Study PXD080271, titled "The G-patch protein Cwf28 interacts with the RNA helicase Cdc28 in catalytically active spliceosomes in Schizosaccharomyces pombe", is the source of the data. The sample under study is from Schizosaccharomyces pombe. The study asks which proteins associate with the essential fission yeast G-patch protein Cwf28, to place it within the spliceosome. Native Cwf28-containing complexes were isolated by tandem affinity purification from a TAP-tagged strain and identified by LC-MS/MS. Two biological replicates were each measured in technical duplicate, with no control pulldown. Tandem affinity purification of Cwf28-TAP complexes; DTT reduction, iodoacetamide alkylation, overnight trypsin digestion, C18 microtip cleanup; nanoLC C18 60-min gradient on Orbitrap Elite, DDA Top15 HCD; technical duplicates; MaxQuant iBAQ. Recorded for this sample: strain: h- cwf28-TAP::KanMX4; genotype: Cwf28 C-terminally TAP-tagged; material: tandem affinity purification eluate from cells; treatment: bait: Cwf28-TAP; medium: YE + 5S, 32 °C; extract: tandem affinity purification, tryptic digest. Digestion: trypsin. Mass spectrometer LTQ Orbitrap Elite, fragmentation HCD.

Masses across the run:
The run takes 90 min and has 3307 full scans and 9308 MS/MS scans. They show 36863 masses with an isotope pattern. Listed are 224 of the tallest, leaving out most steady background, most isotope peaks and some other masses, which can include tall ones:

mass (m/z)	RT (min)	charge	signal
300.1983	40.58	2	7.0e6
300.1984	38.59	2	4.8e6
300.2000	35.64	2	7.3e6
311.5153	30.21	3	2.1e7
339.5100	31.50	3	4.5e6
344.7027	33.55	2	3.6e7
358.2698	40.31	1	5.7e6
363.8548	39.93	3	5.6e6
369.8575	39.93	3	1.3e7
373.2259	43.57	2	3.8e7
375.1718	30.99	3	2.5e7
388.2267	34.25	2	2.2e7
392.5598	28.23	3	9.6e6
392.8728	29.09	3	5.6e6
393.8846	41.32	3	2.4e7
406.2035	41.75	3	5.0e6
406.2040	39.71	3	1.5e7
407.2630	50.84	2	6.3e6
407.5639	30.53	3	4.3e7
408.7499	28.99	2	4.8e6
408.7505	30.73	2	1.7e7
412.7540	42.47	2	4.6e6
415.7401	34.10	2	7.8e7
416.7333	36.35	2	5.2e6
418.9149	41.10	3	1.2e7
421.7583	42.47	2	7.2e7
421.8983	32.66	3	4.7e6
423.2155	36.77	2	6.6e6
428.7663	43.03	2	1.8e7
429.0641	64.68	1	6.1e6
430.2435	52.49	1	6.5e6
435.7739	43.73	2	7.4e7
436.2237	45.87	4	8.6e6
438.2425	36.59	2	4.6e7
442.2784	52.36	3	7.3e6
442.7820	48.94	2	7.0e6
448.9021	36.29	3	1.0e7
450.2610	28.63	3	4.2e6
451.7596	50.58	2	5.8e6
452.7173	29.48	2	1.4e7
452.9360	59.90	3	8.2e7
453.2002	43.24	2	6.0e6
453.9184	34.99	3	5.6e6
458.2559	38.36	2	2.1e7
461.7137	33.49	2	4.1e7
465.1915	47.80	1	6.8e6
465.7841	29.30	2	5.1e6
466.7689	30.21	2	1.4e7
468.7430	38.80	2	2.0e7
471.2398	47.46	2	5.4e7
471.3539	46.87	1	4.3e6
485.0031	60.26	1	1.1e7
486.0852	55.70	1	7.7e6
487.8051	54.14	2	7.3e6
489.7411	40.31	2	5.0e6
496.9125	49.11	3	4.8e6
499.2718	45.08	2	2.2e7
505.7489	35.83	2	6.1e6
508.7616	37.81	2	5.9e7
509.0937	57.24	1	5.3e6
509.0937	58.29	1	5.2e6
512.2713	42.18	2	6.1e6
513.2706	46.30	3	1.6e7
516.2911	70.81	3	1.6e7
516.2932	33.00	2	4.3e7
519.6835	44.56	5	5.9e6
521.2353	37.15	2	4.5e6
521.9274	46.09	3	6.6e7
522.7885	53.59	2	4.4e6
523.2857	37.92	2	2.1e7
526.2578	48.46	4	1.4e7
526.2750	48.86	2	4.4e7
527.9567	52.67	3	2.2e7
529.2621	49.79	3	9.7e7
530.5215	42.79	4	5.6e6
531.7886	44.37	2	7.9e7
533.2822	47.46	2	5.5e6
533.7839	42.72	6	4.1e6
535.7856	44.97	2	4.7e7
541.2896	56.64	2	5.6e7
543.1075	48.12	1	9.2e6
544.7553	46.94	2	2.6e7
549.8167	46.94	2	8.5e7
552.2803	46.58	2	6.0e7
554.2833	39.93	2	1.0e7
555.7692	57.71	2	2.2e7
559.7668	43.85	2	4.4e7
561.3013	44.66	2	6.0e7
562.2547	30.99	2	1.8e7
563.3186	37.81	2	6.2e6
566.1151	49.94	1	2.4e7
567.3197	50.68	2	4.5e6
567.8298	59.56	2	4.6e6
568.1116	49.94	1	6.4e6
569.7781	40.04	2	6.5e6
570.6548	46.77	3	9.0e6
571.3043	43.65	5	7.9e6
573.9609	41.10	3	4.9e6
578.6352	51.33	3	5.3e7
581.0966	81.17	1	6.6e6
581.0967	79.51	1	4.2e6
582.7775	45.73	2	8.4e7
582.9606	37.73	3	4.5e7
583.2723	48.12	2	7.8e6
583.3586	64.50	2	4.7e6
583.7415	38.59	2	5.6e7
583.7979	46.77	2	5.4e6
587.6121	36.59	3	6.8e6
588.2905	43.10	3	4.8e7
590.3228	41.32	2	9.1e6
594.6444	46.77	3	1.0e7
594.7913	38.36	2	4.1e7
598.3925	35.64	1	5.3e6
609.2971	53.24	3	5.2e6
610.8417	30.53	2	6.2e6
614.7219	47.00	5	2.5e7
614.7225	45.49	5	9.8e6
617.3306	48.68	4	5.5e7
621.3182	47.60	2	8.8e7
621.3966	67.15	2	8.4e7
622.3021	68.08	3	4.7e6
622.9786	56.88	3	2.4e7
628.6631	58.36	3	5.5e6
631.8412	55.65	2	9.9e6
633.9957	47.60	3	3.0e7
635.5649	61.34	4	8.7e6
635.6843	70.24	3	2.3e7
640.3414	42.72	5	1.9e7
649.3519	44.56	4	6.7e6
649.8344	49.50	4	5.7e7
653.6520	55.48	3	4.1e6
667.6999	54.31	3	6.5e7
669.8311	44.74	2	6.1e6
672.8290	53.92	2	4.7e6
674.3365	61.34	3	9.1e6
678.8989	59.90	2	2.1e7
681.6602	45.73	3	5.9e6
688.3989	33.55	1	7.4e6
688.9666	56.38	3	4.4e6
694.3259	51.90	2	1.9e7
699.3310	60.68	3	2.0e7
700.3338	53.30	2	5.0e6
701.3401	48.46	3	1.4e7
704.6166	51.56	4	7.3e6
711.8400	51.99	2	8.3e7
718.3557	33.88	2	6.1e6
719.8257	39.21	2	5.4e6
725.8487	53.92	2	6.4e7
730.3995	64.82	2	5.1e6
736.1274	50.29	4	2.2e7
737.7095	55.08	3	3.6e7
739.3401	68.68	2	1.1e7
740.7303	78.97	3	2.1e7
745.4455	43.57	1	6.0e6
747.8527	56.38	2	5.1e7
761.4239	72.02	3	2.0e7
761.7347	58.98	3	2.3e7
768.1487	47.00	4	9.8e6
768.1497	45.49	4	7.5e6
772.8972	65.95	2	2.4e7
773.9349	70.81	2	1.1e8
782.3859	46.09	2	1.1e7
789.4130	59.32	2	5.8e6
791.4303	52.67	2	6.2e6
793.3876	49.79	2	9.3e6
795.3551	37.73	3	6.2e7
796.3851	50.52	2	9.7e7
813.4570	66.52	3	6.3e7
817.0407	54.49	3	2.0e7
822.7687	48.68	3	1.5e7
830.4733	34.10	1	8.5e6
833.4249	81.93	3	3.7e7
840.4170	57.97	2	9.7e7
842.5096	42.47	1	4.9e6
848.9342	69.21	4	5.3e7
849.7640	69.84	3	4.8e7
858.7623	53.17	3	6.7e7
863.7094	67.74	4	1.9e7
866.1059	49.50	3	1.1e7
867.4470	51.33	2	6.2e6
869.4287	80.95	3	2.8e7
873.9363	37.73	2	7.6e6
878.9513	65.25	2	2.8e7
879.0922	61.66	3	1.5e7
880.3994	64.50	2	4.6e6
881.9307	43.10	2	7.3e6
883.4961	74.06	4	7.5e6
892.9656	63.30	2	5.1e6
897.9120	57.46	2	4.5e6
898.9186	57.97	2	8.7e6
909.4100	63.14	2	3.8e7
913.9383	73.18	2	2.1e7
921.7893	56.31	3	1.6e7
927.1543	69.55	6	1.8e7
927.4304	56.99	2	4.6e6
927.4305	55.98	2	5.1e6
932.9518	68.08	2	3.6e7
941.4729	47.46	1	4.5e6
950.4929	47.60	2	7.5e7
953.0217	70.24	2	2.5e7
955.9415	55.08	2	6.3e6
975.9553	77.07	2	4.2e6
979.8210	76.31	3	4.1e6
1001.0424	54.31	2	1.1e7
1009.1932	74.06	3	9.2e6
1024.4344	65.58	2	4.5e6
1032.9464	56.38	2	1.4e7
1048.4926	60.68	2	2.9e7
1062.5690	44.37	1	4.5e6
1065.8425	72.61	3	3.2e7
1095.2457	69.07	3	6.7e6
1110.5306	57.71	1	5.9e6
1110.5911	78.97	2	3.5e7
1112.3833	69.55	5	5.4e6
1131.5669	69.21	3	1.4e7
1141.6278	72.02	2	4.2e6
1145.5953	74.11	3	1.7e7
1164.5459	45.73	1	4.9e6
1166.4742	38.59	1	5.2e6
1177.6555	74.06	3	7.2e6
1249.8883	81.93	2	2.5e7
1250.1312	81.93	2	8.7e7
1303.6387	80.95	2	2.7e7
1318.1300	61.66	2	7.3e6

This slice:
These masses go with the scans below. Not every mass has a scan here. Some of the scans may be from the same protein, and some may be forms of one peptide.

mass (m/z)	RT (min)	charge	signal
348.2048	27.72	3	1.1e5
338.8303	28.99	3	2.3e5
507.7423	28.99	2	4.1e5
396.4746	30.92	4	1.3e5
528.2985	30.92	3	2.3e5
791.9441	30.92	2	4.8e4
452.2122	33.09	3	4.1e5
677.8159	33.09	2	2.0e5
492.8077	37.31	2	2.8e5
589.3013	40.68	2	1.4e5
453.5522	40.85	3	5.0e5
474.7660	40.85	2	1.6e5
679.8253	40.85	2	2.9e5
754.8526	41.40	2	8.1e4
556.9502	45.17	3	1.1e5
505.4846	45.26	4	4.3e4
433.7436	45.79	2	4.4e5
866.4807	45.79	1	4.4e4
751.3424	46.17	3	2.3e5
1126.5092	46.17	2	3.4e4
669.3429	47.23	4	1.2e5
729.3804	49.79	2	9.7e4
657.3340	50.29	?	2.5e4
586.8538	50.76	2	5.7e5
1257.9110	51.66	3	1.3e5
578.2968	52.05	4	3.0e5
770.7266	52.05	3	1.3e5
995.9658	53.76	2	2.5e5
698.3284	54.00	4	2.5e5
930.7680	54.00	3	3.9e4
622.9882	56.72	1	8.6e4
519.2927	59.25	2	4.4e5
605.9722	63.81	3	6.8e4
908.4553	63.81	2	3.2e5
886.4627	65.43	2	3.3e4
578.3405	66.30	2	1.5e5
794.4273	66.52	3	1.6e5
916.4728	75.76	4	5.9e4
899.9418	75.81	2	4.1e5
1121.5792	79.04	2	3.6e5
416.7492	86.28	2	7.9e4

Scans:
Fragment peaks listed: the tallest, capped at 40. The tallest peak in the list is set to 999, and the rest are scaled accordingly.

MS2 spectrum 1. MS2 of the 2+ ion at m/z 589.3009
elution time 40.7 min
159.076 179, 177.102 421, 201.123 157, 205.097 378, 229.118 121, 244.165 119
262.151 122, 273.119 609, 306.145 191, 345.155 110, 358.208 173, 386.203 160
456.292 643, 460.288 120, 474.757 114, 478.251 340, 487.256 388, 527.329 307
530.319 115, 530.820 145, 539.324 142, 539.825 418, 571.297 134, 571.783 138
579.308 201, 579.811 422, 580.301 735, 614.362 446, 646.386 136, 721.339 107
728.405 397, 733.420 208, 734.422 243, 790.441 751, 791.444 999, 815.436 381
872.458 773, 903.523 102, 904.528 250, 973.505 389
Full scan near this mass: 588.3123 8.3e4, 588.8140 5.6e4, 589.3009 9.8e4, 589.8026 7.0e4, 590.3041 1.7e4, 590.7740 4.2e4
Matched peaks: [(177.10, "a2"), (205.10, "b2"), (306.15, "b3"), (345.16, "b4-H2O"), (456.29, "y4"), (478.25, "y10-H2O++"), (487.26, "y10++"), (527.33, "y5"), (580.30, "prec-H2O++"), (614.36, "y6"), (728.41, "y7"), (815.44, "y8"), (872.46, "y9"), (973.51, "y10")]
Putative peptide: GFTGSNSAPLAR (prob. 99%)
Apparently also in the isolation window: TGNLGSSVVVSR (2+, m/z 588.32): b2 159.08, y2 262.15, b3 273.12, b4 386.20, y4 460.29, y6 646.39, y7 733.42, y8 790.44, y9 903.52

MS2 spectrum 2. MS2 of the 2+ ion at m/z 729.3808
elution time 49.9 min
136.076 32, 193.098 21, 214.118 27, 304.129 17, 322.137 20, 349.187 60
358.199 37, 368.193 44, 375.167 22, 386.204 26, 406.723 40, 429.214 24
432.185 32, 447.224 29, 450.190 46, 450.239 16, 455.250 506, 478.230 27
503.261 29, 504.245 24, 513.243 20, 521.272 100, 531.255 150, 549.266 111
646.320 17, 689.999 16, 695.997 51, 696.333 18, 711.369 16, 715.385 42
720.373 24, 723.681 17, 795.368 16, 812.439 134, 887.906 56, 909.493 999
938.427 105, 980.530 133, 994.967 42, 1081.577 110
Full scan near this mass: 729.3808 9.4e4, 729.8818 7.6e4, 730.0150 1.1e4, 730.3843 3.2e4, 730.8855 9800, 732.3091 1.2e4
Matched peaks: no ion series assigned
Putative peptide: no peptide assigned

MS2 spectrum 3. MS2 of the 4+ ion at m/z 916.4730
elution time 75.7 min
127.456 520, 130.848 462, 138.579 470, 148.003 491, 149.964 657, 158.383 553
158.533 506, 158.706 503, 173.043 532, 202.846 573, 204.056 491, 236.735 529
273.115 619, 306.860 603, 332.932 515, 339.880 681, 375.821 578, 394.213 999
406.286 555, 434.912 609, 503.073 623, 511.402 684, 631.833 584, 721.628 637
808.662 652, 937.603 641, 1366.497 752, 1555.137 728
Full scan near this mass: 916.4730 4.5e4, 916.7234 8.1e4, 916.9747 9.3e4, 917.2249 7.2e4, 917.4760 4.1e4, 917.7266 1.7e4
Matched peaks: no ion series assigned
Putative peptide: not identified

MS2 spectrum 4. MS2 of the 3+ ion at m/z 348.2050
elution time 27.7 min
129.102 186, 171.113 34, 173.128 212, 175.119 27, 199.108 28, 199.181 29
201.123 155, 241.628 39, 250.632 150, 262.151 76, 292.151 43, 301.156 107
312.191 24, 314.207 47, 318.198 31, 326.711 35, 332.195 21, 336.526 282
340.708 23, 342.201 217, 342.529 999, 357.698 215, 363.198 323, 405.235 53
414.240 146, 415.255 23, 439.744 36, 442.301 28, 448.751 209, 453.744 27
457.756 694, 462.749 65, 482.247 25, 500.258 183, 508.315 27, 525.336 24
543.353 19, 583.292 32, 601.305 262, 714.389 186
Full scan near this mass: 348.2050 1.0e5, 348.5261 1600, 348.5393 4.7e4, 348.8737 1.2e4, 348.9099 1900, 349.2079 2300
Matched peaks: [(173.13, "int SL-CO"), (175.12, "y1"), (199.11, "b2-NH3"), (201.12, "int SL"), (241.63, "y4-H2O++"), (250.63, "y4++"), (262.15, "y2"), (292.15, "y5-H2O++"), (301.16, "y5++"), (312.19, "b3-NH3"), (314.21, "int SLL"), (332.20, "b6-NH3++"), (340.71, "b6++"), (342.20, "prec-H2O+++"), (342.53, "prec-NH3+++"), (357.70, "y6++"), (363.20, "y3"), (405.24, "y7-H2O++"), (414.24, "y7++"), (415.26, "int SLLT"), (442.30, "b4"), (448.75, "y8-H2O++"), (457.76, "y8++"), (482.25, "y4-H2O"), (500.26, "y4"), (525.34, "b5-H2O"), (543.35, "b5"), (583.29, "y5-H2O"), (601.31, "y5"), (714.39, "y6")]
Putative peptide: KSLLTHTSR (prob. 99%)

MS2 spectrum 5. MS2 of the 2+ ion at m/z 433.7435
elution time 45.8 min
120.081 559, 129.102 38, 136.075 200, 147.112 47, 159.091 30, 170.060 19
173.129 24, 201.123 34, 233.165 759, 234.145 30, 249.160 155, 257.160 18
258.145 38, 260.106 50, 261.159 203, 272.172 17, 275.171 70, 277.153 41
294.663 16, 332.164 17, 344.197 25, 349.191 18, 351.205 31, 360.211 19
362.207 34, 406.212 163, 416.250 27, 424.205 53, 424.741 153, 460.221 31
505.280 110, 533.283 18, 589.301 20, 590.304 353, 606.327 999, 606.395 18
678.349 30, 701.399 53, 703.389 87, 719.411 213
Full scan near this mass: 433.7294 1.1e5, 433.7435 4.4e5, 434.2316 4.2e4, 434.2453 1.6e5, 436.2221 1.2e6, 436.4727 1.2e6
Matched peaks: [(120.08, "F immonium"), (129.10, "y1-H2O"), (147.11, "y1"), (173.13, "int TV-CO"), (201.12, "int TV"), (233.17, "a2"), (257.16, "y2-H2O"), (258.15, "y2-NH3"), (260.11, "int MQ"), (261.16, "b2"), (275.17, "y2"), (294.66, "y5-H2O++"), (332.16, "int TVM"), (344.20, "b3-H2O"), (351.21, "y6-H2O++"), (360.21, "y6++"), (362.21, "b3"), (406.21, "y3"), (424.74, "prec-H2O++"), (460.22, "int TVMQ"), (505.28, "y4"), (589.30, "y5-NH3"), (606.33, "y5"), (701.40, "y6-H2O"), (719.41, "y6")]
Putative peptide: FLTVMQK (prob. 99%)

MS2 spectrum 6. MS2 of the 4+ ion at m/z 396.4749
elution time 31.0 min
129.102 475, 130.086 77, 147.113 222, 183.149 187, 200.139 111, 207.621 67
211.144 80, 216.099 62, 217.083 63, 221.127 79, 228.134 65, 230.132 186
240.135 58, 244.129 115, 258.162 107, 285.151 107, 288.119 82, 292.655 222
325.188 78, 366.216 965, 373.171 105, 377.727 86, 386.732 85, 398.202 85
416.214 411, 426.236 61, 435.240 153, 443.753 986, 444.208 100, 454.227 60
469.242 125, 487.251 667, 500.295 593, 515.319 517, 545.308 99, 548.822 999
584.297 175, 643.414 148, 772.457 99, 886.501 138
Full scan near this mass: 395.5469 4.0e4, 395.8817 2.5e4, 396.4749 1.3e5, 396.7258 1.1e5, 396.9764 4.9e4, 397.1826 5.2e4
Matched peaks: [(129.10, "y1-H2O"), (130.09, "y1-NH3"), (147.11, "y1"), (183.15, "int PL-CO"), (200.14, "b2"), (211.14, "int PL"), (217.08, "int SE"), (228.13, "int LN"), (244.13, "b5++"), (258.16, "y5++"), (288.12, "int SEA"), (292.66, "b6++"), (325.19, "int PLN"), (366.22, "y10+++"), (377.73, "y7-H2O++"), (386.73, "y7++"), (398.20, "b4-H2O"), (416.21, "b4"), (426.24, "int EKPA"), (435.24, "y8-NH3++"), (443.75, "y8++"), (454.23, "int PLNE"), (469.24, "b5-H2O"), (487.25, "b5"), (500.30, "y9++"), (515.32, "y5"), (548.82, "y10++"), (643.41, "y6"), (772.46, "y7"), (886.50, "y8")]
Putative peptide: AKSEAPLNEKPATVK (prob. 99%)

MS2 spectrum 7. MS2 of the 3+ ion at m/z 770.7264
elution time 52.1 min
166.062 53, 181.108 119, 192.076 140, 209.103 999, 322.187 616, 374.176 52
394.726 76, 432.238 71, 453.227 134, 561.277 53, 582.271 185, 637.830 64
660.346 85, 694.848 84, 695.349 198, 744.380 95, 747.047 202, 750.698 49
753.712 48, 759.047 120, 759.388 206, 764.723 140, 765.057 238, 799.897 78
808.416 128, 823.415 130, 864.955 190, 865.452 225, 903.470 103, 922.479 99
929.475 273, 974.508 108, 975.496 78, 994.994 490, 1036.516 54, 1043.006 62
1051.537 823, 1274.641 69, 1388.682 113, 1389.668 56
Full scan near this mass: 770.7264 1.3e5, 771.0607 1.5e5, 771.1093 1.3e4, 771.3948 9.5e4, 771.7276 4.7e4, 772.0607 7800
Matched peaks: [(181.11, "a2"), (209.10, "b2"), (322.19, "b3"), (374.18, "int LME"), (394.73, "y6++"), (432.24, "y3"), (453.23, "b4"), (561.28, "y4"), (582.27, "b5"), (637.83, "y12++"), (660.35, "y5"), (694.85, "y13++"), (695.35, "b6"), (744.38, "y14++"), (747.05, "y20+++"), (764.72, "prec-H2O+++"), (765.06, "prec-NH3+++"), (799.90, "y15-NH3++"), (808.42, "y15++"), (823.42, "b7"), (864.96, "y16++"), (865.45, "y16++ isotope"), (903.47, "y7"), (922.48, "b8"), (929.48, "y17++"), (974.51, "y8"), (994.99, "y18++"), (1036.52, "b9"), (1051.54, "y19++"), (1274.64, "y12"), (1388.68, "y13")]
Putative peptide: AHLMEIQVNGGSVADKVEWAR (prob. 99%)

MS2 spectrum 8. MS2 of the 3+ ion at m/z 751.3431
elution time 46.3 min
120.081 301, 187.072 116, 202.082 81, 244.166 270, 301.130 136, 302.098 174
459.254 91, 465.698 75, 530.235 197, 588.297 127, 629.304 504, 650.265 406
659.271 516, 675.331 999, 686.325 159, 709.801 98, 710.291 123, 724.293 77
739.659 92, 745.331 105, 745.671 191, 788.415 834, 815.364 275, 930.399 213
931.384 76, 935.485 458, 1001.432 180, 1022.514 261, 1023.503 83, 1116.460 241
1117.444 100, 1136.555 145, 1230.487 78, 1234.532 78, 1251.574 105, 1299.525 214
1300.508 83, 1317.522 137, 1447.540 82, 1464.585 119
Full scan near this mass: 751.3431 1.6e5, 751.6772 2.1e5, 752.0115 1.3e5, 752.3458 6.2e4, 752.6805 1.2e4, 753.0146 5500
Matched peaks: [(120.08, "F immonium"), (187.07, "int GE"), (202.08, "int NS"), (244.17, "y2"), (301.13, "b2"), (302.10, "int GED"), (459.25, "y4"), (465.70, "b8++"), (530.24, "b4"), (588.30, "y5"), (629.30, "b5"), (650.27, "b12-H2O++"), (659.27, "b12++"), (675.33, "y6"), (686.33, "b6"), (724.29, "b13-NH3++"), (745.33, "prec-H2O+++"), (745.67, "prec-NH3+++"), (788.42, "y7"), (815.36, "b7"), (930.40, "b8"), (935.49, "y8"), (1001.43, "b9"), (1022.51, "y9"), (1116.46, "b10"), (1136.56, "y10"), (1230.49, "b11"), (1251.57, "y11"), (1299.53, "b12-H2O"), (1300.51, "b12-NH3"), (1317.52, "b12"), (1464.59, "b13")]
Putative peptide: HYTQVGEDADNSFISENTPK (prob. 99%)

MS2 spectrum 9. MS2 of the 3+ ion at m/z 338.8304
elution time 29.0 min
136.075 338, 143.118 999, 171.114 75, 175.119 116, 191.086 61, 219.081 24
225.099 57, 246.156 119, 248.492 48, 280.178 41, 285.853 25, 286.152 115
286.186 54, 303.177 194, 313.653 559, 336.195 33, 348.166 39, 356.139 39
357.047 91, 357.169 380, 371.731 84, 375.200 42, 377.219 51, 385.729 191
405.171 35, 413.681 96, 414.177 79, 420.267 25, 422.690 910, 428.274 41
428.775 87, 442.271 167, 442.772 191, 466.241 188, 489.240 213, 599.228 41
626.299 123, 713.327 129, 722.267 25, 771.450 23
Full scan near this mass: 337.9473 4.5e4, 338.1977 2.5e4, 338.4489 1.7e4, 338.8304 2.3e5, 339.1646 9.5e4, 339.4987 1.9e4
Matched peaks: [(143.12, "a2"), (171.11, "b2"), (175.12, "y1"), (191.09, "int MS-CO"), (219.08, "int MS"), (225.10, "int SH"), (246.16, "y2"), (313.65, "y5++"), (348.17, "y6-H2O++"), (356.14, "int MSH"), (357.17, "y6++"), (375.20, "y3"), (413.68, "y7-H2O++"), (414.18, "y7-NH3++"), (422.69, "y7++"), (489.24, "y4"), (626.30, "y5"), (713.33, "y6")]
Putative peptide: GIMSHNEAR (prob. 99%)

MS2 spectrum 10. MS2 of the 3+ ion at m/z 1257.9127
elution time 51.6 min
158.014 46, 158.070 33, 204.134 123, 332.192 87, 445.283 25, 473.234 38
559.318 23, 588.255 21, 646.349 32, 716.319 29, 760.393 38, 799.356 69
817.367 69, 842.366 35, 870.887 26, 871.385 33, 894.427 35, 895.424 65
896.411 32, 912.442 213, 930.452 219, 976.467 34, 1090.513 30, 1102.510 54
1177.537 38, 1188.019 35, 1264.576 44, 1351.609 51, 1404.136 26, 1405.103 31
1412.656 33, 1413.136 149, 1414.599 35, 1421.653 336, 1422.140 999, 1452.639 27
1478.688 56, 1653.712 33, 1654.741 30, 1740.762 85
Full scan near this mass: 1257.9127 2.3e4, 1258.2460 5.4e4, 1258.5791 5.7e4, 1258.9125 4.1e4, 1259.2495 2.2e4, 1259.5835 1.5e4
Matched peaks: [(204.13, "y2"), (332.19, "y3"), (473.23, "b5"), (559.32, "y5"), (588.26, "b6"), (646.35, "y6"), (716.32, "b7"), (760.39, "y7"), (799.36, "b8-H2O"), (817.37, "b8"), (870.89, "y17++"), (871.39, "y17++ isotope"), (912.44, "b9-H2O"), (930.45, "b9"), (976.47, "y9"), (1090.51, "y10"), (1177.54, "y11"), (1264.58, "y12"), (1351.61, "y13"), (1413.14, "y28-NH3++"), (1452.64, "y14"), (1653.71, "y16"), (1740.76, "y17")]
Putative peptide: ATSNVDQTIPASNVNSGDFISSNTSSSNSENSNIQGK (prob. 99%)

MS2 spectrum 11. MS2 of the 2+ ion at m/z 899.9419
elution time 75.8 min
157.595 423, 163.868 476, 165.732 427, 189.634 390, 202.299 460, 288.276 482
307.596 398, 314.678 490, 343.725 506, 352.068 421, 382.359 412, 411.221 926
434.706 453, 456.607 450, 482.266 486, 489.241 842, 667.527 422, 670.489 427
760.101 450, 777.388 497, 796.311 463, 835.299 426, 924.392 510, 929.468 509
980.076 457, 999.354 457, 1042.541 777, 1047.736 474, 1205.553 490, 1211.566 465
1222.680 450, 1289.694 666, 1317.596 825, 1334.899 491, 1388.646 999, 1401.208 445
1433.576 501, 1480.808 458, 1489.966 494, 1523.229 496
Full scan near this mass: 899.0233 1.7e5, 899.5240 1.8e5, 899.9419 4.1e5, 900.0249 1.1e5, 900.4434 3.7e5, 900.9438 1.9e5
Matched peaks: [(411.22, "b4"), (482.27, "b5"), (489.24, "y4"), (929.47, "y8"), (1042.54, "y9"), (1211.57, "b11"), (1317.60, "y11"), (1388.65, "y12")]
Putative peptide: (pyro)-QSVLADC(cam)LNNIVNAER (prob. 90%)

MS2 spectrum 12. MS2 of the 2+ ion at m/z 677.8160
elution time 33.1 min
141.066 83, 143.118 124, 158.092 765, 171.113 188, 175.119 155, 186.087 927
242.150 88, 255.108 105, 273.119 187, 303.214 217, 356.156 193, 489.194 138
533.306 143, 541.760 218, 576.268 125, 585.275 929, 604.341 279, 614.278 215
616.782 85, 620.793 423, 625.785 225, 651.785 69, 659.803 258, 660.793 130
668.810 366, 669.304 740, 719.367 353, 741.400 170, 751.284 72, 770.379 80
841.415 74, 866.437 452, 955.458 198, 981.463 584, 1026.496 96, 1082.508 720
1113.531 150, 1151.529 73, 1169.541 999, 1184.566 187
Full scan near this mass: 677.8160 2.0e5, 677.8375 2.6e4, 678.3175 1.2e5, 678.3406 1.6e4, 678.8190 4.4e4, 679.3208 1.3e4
Matched peaks: [(158.09, "a2"), (175.12, "y1"), (186.09, "b2"), (255.11, "b3-H2O"), (273.12, "b3"), (303.21, "y2"), (356.16, "b4-H2O"), (489.19, "b5"), (533.31, "y4"), (541.76, "y9++"), (576.27, "y10-H2O++"), (585.28, "y10++"), (604.34, "y5"), (620.79, "y11++"), (668.81, "prec-H2O++"), (669.30, "prec-NH3++"), (719.37, "y6"), (751.28, "b7"), (866.44, "y7"), (981.46, "y8"), (1082.51, "y9"), (1151.53, "y10-H2O"), (1169.54, "y10")]
Putative peptide: NASTDFDATEKR (prob. 99%)
Apparently also in the isolation window: AVASANARPPTADN (2+, m/z 677.84): b2 171.11, b3 242.15, y6 614.28, b8 741.40, y7 770.38, y8 841.42, y9 955.46, y10 1026.50, y11 1113.53, y12 1184.57

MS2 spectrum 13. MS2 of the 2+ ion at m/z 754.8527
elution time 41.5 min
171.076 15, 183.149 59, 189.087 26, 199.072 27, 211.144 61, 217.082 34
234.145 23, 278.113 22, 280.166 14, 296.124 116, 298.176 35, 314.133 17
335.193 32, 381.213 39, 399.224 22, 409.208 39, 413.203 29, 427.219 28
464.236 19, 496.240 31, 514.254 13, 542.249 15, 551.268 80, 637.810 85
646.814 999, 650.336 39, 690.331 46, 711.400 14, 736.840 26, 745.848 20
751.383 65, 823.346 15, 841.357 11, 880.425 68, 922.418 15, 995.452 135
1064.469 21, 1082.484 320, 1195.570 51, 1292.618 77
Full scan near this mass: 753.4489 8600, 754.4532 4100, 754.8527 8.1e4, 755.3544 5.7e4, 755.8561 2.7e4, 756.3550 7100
Matched peaks: [(183.15, "int PL-CO"), (189.09, "a2"), (199.07, "b2-H2O"), (211.14, "int PL"), (217.08, "b2"), (234.15, "y2"), (280.17, "int SPL-H2O"), (296.12, "b3-H2O"), (298.18, "int SPL"), (314.13, "b3"), (335.19, "y3"), (399.22, "a4"), (409.21, "b4-H2O"), (413.20, "int PLSD"), (427.22, "b4"), (464.24, "y4"), (496.24, "b5-H2O"), (514.25, "b5"), (542.25, "int PLSDE"), (551.27, "y5"), (637.81, "y12-H2O++"), (646.81, "y12++"), (650.34, "y6"), (690.33, "y13++"), (745.85, "prec-H2O++"), (751.38, "y7"), (841.36, "b8-H2O"), (880.43, "y8"), (995.45, "y9"), (1064.47, "y10-H2O"), (1082.48, "y10"), (1195.57, "y11"), (1292.62, "y12")]
Putative peptide: ESPLSDETVSETSK (prob. 99%)

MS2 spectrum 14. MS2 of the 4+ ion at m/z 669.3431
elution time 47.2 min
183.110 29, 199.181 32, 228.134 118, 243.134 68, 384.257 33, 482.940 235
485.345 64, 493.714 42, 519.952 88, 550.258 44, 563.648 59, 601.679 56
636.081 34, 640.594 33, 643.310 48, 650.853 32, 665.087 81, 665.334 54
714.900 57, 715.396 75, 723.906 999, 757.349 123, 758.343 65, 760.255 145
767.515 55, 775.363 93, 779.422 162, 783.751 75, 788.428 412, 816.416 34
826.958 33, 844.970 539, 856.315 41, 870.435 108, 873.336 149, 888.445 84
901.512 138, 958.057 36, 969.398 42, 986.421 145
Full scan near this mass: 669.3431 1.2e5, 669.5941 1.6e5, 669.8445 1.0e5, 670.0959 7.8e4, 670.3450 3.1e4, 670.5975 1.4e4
Matched peaks: no ion series assigned
Putative peptide: not identified

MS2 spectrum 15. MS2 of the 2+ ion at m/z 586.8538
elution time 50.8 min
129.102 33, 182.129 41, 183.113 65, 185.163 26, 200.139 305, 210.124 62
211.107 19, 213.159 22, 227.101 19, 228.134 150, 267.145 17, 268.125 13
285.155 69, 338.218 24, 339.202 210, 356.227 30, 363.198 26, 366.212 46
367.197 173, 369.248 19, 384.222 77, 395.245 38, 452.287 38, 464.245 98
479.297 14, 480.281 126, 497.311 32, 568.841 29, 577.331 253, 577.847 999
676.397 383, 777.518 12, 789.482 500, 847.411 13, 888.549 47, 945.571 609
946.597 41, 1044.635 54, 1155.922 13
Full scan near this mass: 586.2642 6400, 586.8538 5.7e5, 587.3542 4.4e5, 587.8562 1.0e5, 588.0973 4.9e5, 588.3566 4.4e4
Matched peaks: [(185.16, "int VI-CO"), (200.14, "a2"), (210.12, "b2-H2O"), (211.11, "b2-NH3"), (213.16, "int VI"), (228.13, "b2"), (267.15, "b3-H2O"), (268.13, "b3-NH3"), (285.16, "b3"), (356.23, "a4"), (363.20, "y3"), (366.21, "b4-H2O"), (367.20, "b4-NH3"), (369.25, "int VGVI"), (384.22, "b4"), (395.25, "y7++"), (464.25, "y4"), (479.30, "b5-H2O"), (480.28, "b5-NH3"), (497.31, "b5"), (577.33, "y5"), (577.85, "prec-H2O++"), (676.40, "y6"), (789.48, "y7"), (888.55, "y8"), (945.57, "y9"), (1044.64, "y10")]
Putative peptide: QVGVIVLTTSR (prob. 99%)

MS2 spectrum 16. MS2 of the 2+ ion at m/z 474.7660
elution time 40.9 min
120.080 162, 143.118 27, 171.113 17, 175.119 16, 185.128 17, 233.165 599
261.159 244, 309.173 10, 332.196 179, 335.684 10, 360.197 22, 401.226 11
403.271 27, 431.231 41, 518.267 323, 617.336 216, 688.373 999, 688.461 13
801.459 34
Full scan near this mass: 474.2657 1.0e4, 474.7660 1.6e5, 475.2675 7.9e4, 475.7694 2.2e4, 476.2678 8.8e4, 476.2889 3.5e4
Matched peaks: [(120.08, "F immonium"), (233.17, "a2"), (261.16, "b2"), (335.68, "b6-H2O++"), (688.37, "b6")]
Putative peptide: LFVRGDNK (prob. 35%)

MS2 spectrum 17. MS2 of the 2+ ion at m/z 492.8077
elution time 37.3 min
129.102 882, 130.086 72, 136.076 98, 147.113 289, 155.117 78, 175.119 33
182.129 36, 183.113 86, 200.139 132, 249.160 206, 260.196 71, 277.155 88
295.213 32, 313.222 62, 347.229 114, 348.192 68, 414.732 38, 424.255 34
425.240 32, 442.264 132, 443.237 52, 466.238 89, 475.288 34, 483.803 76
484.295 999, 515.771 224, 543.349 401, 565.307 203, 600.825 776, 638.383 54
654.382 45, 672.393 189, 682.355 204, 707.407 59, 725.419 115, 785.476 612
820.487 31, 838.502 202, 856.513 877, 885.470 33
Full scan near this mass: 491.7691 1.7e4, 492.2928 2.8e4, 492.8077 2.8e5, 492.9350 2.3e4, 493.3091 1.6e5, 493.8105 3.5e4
Matched peaks: [(129.10, "y1-H2O"), (130.09, "y1-NH3"), (147.11, "y1"), (182.13, "b2-H2O"), (183.11, "b2-NH3"), (200.14, "b2"), (260.20, "y2"), (295.21, "b3-H2O"), (313.22, "b3"), (347.23, "y3"), (424.26, "b4-H2O"), (425.24, "b4-NH3"), (442.26, "b4"), (483.80, "prec-H2O++"), (484.30, "prec-NH3++"), (543.35, "y5"), (638.38, "b6"), (654.38, "y6-H2O"), (672.39, "y6"), (707.41, "b7-H2O"), (725.42, "b7"), (785.48, "y7"), (820.49, "b8-H2O"), (838.50, "b8"), (856.51, "y8")]
Putative peptide: KALEPVSLK (prob. 99%)

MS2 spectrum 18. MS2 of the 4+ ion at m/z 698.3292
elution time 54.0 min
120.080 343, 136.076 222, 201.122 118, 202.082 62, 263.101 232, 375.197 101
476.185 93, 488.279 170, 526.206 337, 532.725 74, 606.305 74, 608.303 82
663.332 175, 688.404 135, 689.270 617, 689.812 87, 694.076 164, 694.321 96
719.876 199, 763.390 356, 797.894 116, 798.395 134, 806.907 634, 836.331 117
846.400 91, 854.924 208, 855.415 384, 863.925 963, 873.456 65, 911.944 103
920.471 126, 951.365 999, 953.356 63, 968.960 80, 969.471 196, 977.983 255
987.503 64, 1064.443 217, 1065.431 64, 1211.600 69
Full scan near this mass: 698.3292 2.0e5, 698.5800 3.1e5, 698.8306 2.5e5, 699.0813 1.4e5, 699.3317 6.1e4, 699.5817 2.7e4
Matched peaks: [(120.08, "F immonium"), (136.08, "Y immonium"), (201.12, "int SL"), (202.08, "int NS"), (263.10, "int FD"), (375.20, "y3"), (476.19, "b7++"), (488.28, "y4"), (526.21, "b4"), (532.73, "b8++"), (606.31, "y11++"), (663.33, "y12++"), (688.40, "y6"), (689.27, "b5"), (694.08, "prec-NH3++++"), (694.32, "prec-NH3++++ isotope"), (719.88, "y13++"), (763.39, "y14++"), (797.89, "y15-H2O++"), (798.40, "y21+++"), (806.91, "y15++"), (836.33, "b6"), (854.92, "y16-H2O++"), (855.42, "y16-NH3++"), (863.93, "y16++"), (911.94, "y17-NH3++"), (920.47, "y17++"), (951.37, "b7"), (968.96, "y18-H2O++"), (969.47, "y18-NH3++"), (977.98, "y18++"), (987.50, "y9"), (1064.44, "b8"), (1211.60, "y11")]
Putative peptide: HMEQYFDINSSLNSHNGQSLLAER (prob. 99%)

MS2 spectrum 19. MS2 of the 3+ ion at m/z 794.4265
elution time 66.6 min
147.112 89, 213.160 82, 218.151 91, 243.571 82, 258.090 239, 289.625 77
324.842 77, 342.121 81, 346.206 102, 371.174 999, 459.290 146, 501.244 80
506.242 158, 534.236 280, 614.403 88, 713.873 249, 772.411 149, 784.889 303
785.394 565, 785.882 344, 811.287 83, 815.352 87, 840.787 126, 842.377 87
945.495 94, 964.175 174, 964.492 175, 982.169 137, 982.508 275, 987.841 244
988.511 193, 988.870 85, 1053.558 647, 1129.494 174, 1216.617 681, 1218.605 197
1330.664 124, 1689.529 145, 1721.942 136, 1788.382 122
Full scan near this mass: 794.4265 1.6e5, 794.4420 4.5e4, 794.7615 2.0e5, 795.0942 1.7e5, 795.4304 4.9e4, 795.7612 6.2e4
Matched peaks: no ion series assigned
Putative peptide: no reliable match

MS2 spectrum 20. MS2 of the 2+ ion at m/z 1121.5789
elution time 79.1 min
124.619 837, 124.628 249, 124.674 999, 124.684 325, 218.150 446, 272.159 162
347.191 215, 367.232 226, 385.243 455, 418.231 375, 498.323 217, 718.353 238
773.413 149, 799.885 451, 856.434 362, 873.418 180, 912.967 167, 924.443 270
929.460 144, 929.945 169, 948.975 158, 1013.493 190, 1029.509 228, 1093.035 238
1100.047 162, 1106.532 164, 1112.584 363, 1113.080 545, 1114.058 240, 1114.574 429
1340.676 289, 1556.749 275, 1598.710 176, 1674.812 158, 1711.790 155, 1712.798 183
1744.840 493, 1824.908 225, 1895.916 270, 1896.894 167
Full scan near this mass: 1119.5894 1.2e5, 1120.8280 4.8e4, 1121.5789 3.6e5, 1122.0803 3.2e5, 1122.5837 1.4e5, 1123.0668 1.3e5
Matched peaks: no ion series assigned
Putative peptide: no peptide assigned

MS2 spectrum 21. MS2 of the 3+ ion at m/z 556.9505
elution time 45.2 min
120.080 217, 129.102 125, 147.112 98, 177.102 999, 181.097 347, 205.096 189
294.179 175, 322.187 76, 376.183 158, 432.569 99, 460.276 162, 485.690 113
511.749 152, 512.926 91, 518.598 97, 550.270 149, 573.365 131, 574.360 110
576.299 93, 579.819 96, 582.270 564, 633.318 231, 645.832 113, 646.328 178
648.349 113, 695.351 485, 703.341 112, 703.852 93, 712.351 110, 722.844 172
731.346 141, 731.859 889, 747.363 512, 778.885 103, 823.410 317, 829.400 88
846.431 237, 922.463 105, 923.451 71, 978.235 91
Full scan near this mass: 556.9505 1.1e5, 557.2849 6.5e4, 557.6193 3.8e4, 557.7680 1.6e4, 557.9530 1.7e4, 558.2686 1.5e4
Relative to scan 7, the neutral mass is about 641.33 Da lighter. Shared peaks include scan 7's b3, b5, b6 and b7. Shifted by that mass: scan 7's y12 to 633.32 (y7 here), y13 to 747.36 (y8 here).
Matched peaks: [(129.10, "y1-H2O"), (147.11, "y1"), (322.19, "b3"), (576.30, "y6"), (582.27, "b5"), (633.32, "y7"), (695.35, "b6"), (747.36, "y8"), (823.41, "b7"), (829.40, "y9-NH3"), (846.43, "y9")]
Putative peptide: AHLMEIQVNGGSVADK (prob. 99%)

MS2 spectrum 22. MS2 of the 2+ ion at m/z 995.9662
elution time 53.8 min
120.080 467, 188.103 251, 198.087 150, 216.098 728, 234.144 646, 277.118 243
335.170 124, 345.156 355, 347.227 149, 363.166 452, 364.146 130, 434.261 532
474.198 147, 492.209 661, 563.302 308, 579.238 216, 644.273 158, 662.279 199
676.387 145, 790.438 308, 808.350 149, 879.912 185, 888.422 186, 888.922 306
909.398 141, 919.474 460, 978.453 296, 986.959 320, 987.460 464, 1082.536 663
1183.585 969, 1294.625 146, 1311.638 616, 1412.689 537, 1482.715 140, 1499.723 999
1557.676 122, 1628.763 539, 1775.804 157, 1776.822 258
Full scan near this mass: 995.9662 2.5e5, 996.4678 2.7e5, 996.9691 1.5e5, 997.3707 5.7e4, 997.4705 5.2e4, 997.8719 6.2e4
Matched peaks: [(120.08, "F immonium"), (188.10, "a2"), (198.09, "b2-H2O"), (216.10, "b2"), (234.14, "y2"), (277.12, "int FE"), (335.17, "a3"), (345.16, "b3-H2O"), (347.23, "y3"), (363.17, "b3"), (434.26, "y4"), (474.20, "b4-H2O"), (492.21, "b4"), (563.30, "y5"), (579.24, "b5"), (662.28, "b6-H2O"), (676.39, "y6"), (808.35, "b7"), (879.91, "y15-NH3++"), (888.42, "y15++"), (888.92, "y15++ isotope"), (909.40, "b8"), (919.47, "y8"), (986.96, "prec-H2O++"), (987.46, "prec-NH3++"), (1082.54, "y9"), (1183.59, "y10"), (1294.63, "y11-NH3"), (1311.64, "y11"), (1412.69, "y12"), (1499.72, "y13"), (1557.68, "b13"), (1628.76, "y14")]
Putative peptide: NTFESTQTYENLESISK (prob. 99%)

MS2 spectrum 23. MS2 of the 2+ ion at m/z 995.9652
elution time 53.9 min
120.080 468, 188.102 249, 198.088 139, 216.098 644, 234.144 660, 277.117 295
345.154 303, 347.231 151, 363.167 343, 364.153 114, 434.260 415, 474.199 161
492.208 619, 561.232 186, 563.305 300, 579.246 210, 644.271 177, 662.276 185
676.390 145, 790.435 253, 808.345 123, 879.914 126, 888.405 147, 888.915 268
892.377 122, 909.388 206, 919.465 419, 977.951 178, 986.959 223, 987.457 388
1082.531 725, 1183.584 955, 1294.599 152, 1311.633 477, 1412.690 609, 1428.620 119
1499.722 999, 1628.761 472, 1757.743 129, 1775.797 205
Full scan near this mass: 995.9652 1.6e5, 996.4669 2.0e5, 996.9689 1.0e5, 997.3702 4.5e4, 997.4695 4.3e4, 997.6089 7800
Same precursor as scan 22 and at about the same time. Shared peaks include scan 22's y8, y9, y10, y11, y12, y13, y14 and y15++.
Matched peaks: [(120.08, "F immonium"), (188.10, "a2"), (198.09, "b2-H2O"), (216.10, "b2"), (234.14, "y2"), (277.12, "int FE"), (345.15, "b3-H2O"), (347.23, "y3"), (363.17, "b3"), (434.26, "y4"), (474.20, "b4-H2O"), (492.21, "b4"), (561.23, "b5-H2O"), (563.31, "y5"), (579.25, "b5"), (662.28, "b6-H2O"), (676.39, "y6"), (790.44, "y7"), (808.35, "b7"), (879.91, "y15-NH3++"), (888.41, "y15++"), (888.92, "y15++ isotope"), (892.38, "b8-NH3"), (909.39, "b8"), (919.47, "y8"), (986.96, "prec-H2O++"), (987.46, "prec-NH3++"), (1082.53, "y9"), (1183.58, "y10"), (1294.60, "y11-NH3"), (1311.63, "y11"), (1412.69, "y12"), (1428.62, "b12"), (1499.72, "y13"), (1628.76, "y14")]
Putative peptide: NTFESTQTYENLESISK (prob. 99%)

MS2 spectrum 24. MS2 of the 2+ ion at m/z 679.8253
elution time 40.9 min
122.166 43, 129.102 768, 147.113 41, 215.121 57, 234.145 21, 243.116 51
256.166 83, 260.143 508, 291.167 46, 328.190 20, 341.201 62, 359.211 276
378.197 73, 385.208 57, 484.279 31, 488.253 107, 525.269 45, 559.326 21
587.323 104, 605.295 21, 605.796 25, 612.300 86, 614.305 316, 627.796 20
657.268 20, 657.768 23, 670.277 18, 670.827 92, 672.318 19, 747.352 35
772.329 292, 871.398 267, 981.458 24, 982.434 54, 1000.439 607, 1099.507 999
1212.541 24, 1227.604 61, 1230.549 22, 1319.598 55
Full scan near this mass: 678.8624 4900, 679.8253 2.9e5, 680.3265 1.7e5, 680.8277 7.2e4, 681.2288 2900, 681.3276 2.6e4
Matched peaks: [(129.10, "y1-H2O"), (147.11, "y1"), (234.15, "y2"), (243.12, "b2-NH3"), (260.14, "b2"), (291.17, "y3"), (341.20, "b3-H2O"), (359.21, "b3"), (378.20, "y4"), (488.25, "b4"), (525.27, "y5"), (559.33, "a5"), (587.32, "b5"), (605.30, "y11-H2O++"), (605.80, "y11-NH3++"), (612.30, "y6"), (614.31, "y11++"), (670.83, "prec-H2O++"), (747.35, "b6"), (772.33, "y7"), (871.40, "y8"), (981.46, "b8"), (982.43, "y9-H2O"), (1000.44, "y9"), (1099.51, "y10"), (1212.54, "b11"), (1227.60, "y11")]
Putative peptide: MKVEVC(cam)SFSGSK (prob. 99%)

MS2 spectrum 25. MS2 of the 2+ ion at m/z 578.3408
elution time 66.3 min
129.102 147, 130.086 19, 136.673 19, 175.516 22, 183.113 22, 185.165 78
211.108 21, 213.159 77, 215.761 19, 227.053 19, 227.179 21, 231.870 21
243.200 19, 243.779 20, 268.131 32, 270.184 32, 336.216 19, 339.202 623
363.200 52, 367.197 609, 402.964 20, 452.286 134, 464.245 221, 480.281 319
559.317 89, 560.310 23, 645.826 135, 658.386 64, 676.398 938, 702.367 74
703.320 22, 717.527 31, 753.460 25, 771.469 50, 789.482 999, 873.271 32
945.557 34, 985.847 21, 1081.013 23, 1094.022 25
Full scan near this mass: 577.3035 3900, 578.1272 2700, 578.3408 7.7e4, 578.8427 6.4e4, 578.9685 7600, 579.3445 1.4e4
Relative to scan 15, this peptide measures about 17.03 Da lighter. Shared peaks include that scan's y3, y4, y6 and y7. Moved by the same mass: scan 15's b2 to 211.11, b3 to 268.13, b4 to 367.20, b5 to 480.28.
Matched peaks: [(183.11, "a2"), (185.17, "int VI-CO"), (211.11, "b2"), (213.16, "int VI"), (268.13, "b3"), (339.20, "a4"), (363.20, "y3"), (367.20, "b4"), (452.29, "a5"), (464.25, "y4"), (480.28, "b5"), (559.32, "y5-H2O"), (658.39, "y6-H2O"), (676.40, "y6"), (771.47, "y7-H2O"), (789.48, "y7")]
Putative peptide: (pyro)-QVGVIVLTTSR (prob. 99%)

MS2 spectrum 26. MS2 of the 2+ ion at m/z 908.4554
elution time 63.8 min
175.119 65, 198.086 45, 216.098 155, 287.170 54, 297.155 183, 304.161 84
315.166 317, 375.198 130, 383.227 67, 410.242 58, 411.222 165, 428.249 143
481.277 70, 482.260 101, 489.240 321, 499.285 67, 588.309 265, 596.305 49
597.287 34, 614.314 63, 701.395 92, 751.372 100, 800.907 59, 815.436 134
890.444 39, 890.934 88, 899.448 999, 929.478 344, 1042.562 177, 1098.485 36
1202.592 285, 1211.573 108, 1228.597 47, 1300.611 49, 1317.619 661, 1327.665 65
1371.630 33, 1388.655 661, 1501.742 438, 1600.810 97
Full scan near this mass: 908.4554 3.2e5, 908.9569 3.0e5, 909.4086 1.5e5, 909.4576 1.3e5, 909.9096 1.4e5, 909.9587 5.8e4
Compared with scan 11, the neutral mass is about 17.03 Da heavier. The peaks in common include that scan's y4, y8, y9, y11 and y12. Moved by the same mass: scan 11's b4 to 428.25, b5 to 499.29, b11 to 1228.60.
Matched peaks: [(175.12, "y1"), (198.09, "b2-H2O"), (216.10, "b2"), (287.17, "a3"), (297.16, "b3-H2O"), (304.16, "y2"), (315.17, "b3"), (375.20, "y3"), (410.24, "b4-H2O"), (411.22, "b4-NH3"), (428.25, "b4"), (481.28, "b5-H2O"), (482.26, "b5-NH3"), (489.24, "y4"), (499.29, "b5"), (588.31, "y5"), (596.31, "b6-H2O"), (597.29, "b6-NH3"), (614.31, "b6"), (701.40, "y6"), (751.37, "y13++"), (800.91, "y14++"), (815.44, "y7"), (899.45, "prec-H2O++"), (929.48, "y8"), (1042.56, "y9"), (1098.49, "b10-NH3"), (1202.59, "y10"), (1211.57, "b11-NH3"), (1228.60, "b11"), (1317.62, "y11"), (1327.67, "b12"), (1371.63, "y12-NH3"), (1388.66, "y12"), (1501.74, "y13"), (1600.81, "y14")]
Putative peptide: QSVLADC(cam)LNNIVNAER (prob. 99%)

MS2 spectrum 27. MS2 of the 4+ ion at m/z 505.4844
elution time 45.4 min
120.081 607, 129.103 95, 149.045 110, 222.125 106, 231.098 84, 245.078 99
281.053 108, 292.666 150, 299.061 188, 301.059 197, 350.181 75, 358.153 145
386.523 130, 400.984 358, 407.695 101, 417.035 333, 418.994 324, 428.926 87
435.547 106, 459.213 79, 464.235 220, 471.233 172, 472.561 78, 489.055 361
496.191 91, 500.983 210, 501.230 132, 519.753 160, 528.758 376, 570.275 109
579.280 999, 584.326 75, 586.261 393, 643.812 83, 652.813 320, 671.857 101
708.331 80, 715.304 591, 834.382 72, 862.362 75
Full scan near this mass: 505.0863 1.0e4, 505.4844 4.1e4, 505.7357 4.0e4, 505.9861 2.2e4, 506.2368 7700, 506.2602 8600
Matched peaks: [(120.08, "F immonium"), (129.10, "y1-H2O"), (231.10, "int TE"), (245.08, "int DE"), (292.67, "y5++"), (350.18, "y6++"), (358.15, "b3"), (386.52, "y10+++"), (407.70, "y7++"), (435.55, "y11+++"), (464.24, "y8++"), (471.23, "b4"), (500.98, "prec-H2O++++"), (501.23, "prec-NH3++++"), (519.75, "y9-H2O++"), (528.76, "y9++"), (570.28, "y10-H2O++"), (579.28, "y10++"), (584.33, "y5"), (586.26, "b5"), (643.81, "y11-H2O++"), (652.81, "y11++"), (708.33, "y12-H2O++"), (715.30, "b6")]
Putative peptide: HGYIDEFTEIDDHRSGK (prob. 99%)

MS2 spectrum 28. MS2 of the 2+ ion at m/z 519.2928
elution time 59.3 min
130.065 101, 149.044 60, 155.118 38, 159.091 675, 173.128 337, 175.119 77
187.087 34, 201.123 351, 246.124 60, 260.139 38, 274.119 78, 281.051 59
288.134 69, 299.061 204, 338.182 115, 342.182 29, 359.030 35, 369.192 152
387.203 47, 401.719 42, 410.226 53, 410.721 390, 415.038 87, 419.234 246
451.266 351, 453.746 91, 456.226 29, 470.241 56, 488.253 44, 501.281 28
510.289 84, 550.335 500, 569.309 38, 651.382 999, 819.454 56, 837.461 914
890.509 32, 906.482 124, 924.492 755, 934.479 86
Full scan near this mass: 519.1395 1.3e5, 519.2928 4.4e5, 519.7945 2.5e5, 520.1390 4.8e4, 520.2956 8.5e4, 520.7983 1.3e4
Matched peaks: [(159.09, "W immonium"), (173.13, "a2"), (175.12, "y1"), (201.12, "b2"), (246.12, "int SW-CO"), (260.14, "int WT-CO"), (274.12, "int SW"), (288.13, "int WT"), (338.18, "y2"), (369.19, "b3-H2O"), (387.20, "b3"), (410.23, "y6-H2O++"), (410.72, "y6-NH3++"), (419.23, "y6++"), (451.27, "y3"), (453.75, "y7-H2O++"), (470.24, "b4-H2O"), (488.25, "b4"), (510.29, "prec-H2O++"), (550.34, "y4"), (569.31, "b5-H2O"), (651.38, "y5"), (819.45, "y6-H2O"), (837.46, "y6"), (906.48, "y7-H2O"), (924.49, "y7")]
Putative peptide: LSWTVLYR (prob. 99%)

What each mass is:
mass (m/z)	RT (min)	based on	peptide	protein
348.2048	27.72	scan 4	KSLLTHTSR	rpl301 (or a close relative)
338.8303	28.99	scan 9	GIMSHNEAR	rps2201
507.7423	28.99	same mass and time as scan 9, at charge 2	GIMSHNEAR	rps2201
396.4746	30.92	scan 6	AKSEAPLNEKPATVK	rps1502
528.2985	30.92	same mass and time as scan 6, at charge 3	AKSEAPLNEKPATVK	rps1502
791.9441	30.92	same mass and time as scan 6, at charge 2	AKSEAPLNEKPATVK	rps1502
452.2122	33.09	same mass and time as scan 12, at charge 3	NASTDFDATEKR	rpl301 (or a close relative)
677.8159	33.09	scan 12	NASTDFDATEKR	rpl301 (or a close relative)
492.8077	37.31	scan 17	KALEPVSLK	rpl301 (or a close relative)
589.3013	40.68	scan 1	GFTGSNSAPLAR	dbp2
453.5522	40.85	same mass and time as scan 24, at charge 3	MKVEVC(cam)SFSGSK	rpl2401 (or a close relative)
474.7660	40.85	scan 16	LFVRGDNK (only a guess)	rpl2401 (or a close relative), if the peptide is right
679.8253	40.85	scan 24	MKVEVC(cam)SFSGSK	rpl2401 (or a close relative)
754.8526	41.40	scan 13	ESPLSDETVSETSK	SPAC2F3.14c
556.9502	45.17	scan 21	AHLMEIQVNGGSVADK	rpl301 (or a close relative)
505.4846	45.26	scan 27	HGYIDEFTEIDDHRSGK	rps2201
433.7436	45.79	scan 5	FLTVMQK	rps2201
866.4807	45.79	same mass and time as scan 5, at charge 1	FLTVMQK	rps2201
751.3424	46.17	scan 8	HYTQVGEDADNSFISENTPK	SPAC2F3.14c
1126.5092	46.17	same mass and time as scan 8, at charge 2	HYTQVGEDADNSFISENTPK	SPAC2F3.14c
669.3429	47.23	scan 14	unknown	-
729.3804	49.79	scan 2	unknown	-
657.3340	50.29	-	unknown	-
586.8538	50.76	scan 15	QVGVIVLTTSR	rps2201
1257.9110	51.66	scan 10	ATSNVDQTIPASNVNSGDFISSNTSSSNSENSNIQGK	SPAC2F3.14c
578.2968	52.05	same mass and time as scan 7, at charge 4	AHLMEIQVNGGSVADKVEWAR	rpl301 (or a close relative)
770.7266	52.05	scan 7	AHLMEIQVNGGSVADKVEWAR	rpl301 (or a close relative)
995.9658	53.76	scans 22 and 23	NTFESTQTYENLESISK	SPAC2F3.14c
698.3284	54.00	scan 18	HMEQYFDINSSLNSHNGQSLLAER	SPAC2F3.14c
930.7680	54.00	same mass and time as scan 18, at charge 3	HMEQYFDINSSLNSHNGQSLLAER	SPAC2F3.14c
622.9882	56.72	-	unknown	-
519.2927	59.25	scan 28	LSWTVLYR	rpl2401 (or a close relative)
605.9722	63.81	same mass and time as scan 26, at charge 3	QSVLADC(cam)LNNIVNAER	rps2201
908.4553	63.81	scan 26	QSVLADC(cam)LNNIVNAER	rps2201
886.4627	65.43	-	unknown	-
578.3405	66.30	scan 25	(pyro)-QVGVIVLTTSR	rps2201
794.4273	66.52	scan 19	unknown	-
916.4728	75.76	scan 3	unknown	-
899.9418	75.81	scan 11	(pyro)-QSVLADC(cam)LNNIVNAER	rps2201
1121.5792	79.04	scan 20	unknown	-
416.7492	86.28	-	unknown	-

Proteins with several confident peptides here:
- Scans 4, 7, 12, 17 and 21: 5 peptides of Large ribosomal subunit protein uL3A (rpl301, P40372). These scans cover residues 176-196, 293-304 and 340-357 of its 388 residues. Each could also come from a close relative.
- Scans 5, 9, 11, 15, 25, 26 and 27: 5 peptides of Small ribosomal subunit protein uS8A (rps2201, P0CT58). These scans cover residues 4-19, 37-60 and 98-117 of its 130 residues.
- Scans 8, 10, 13, 18, 22 and 23: 5 peptides of WW domain-containing protein C2F3.14c (SPAC2F3.14c, O14097). These scans cover residues 9-82, 154-167 and 262-285 of its 331 residues.
- Scans 24 and 28: 2 peptides of Large ribosomal subunit protein eL24A (rpl2401, Q92354). These scans cover residues 1-12 and 49-56 of its 149 residues. Each could also come from a close relative. Scan 16 may belong here too.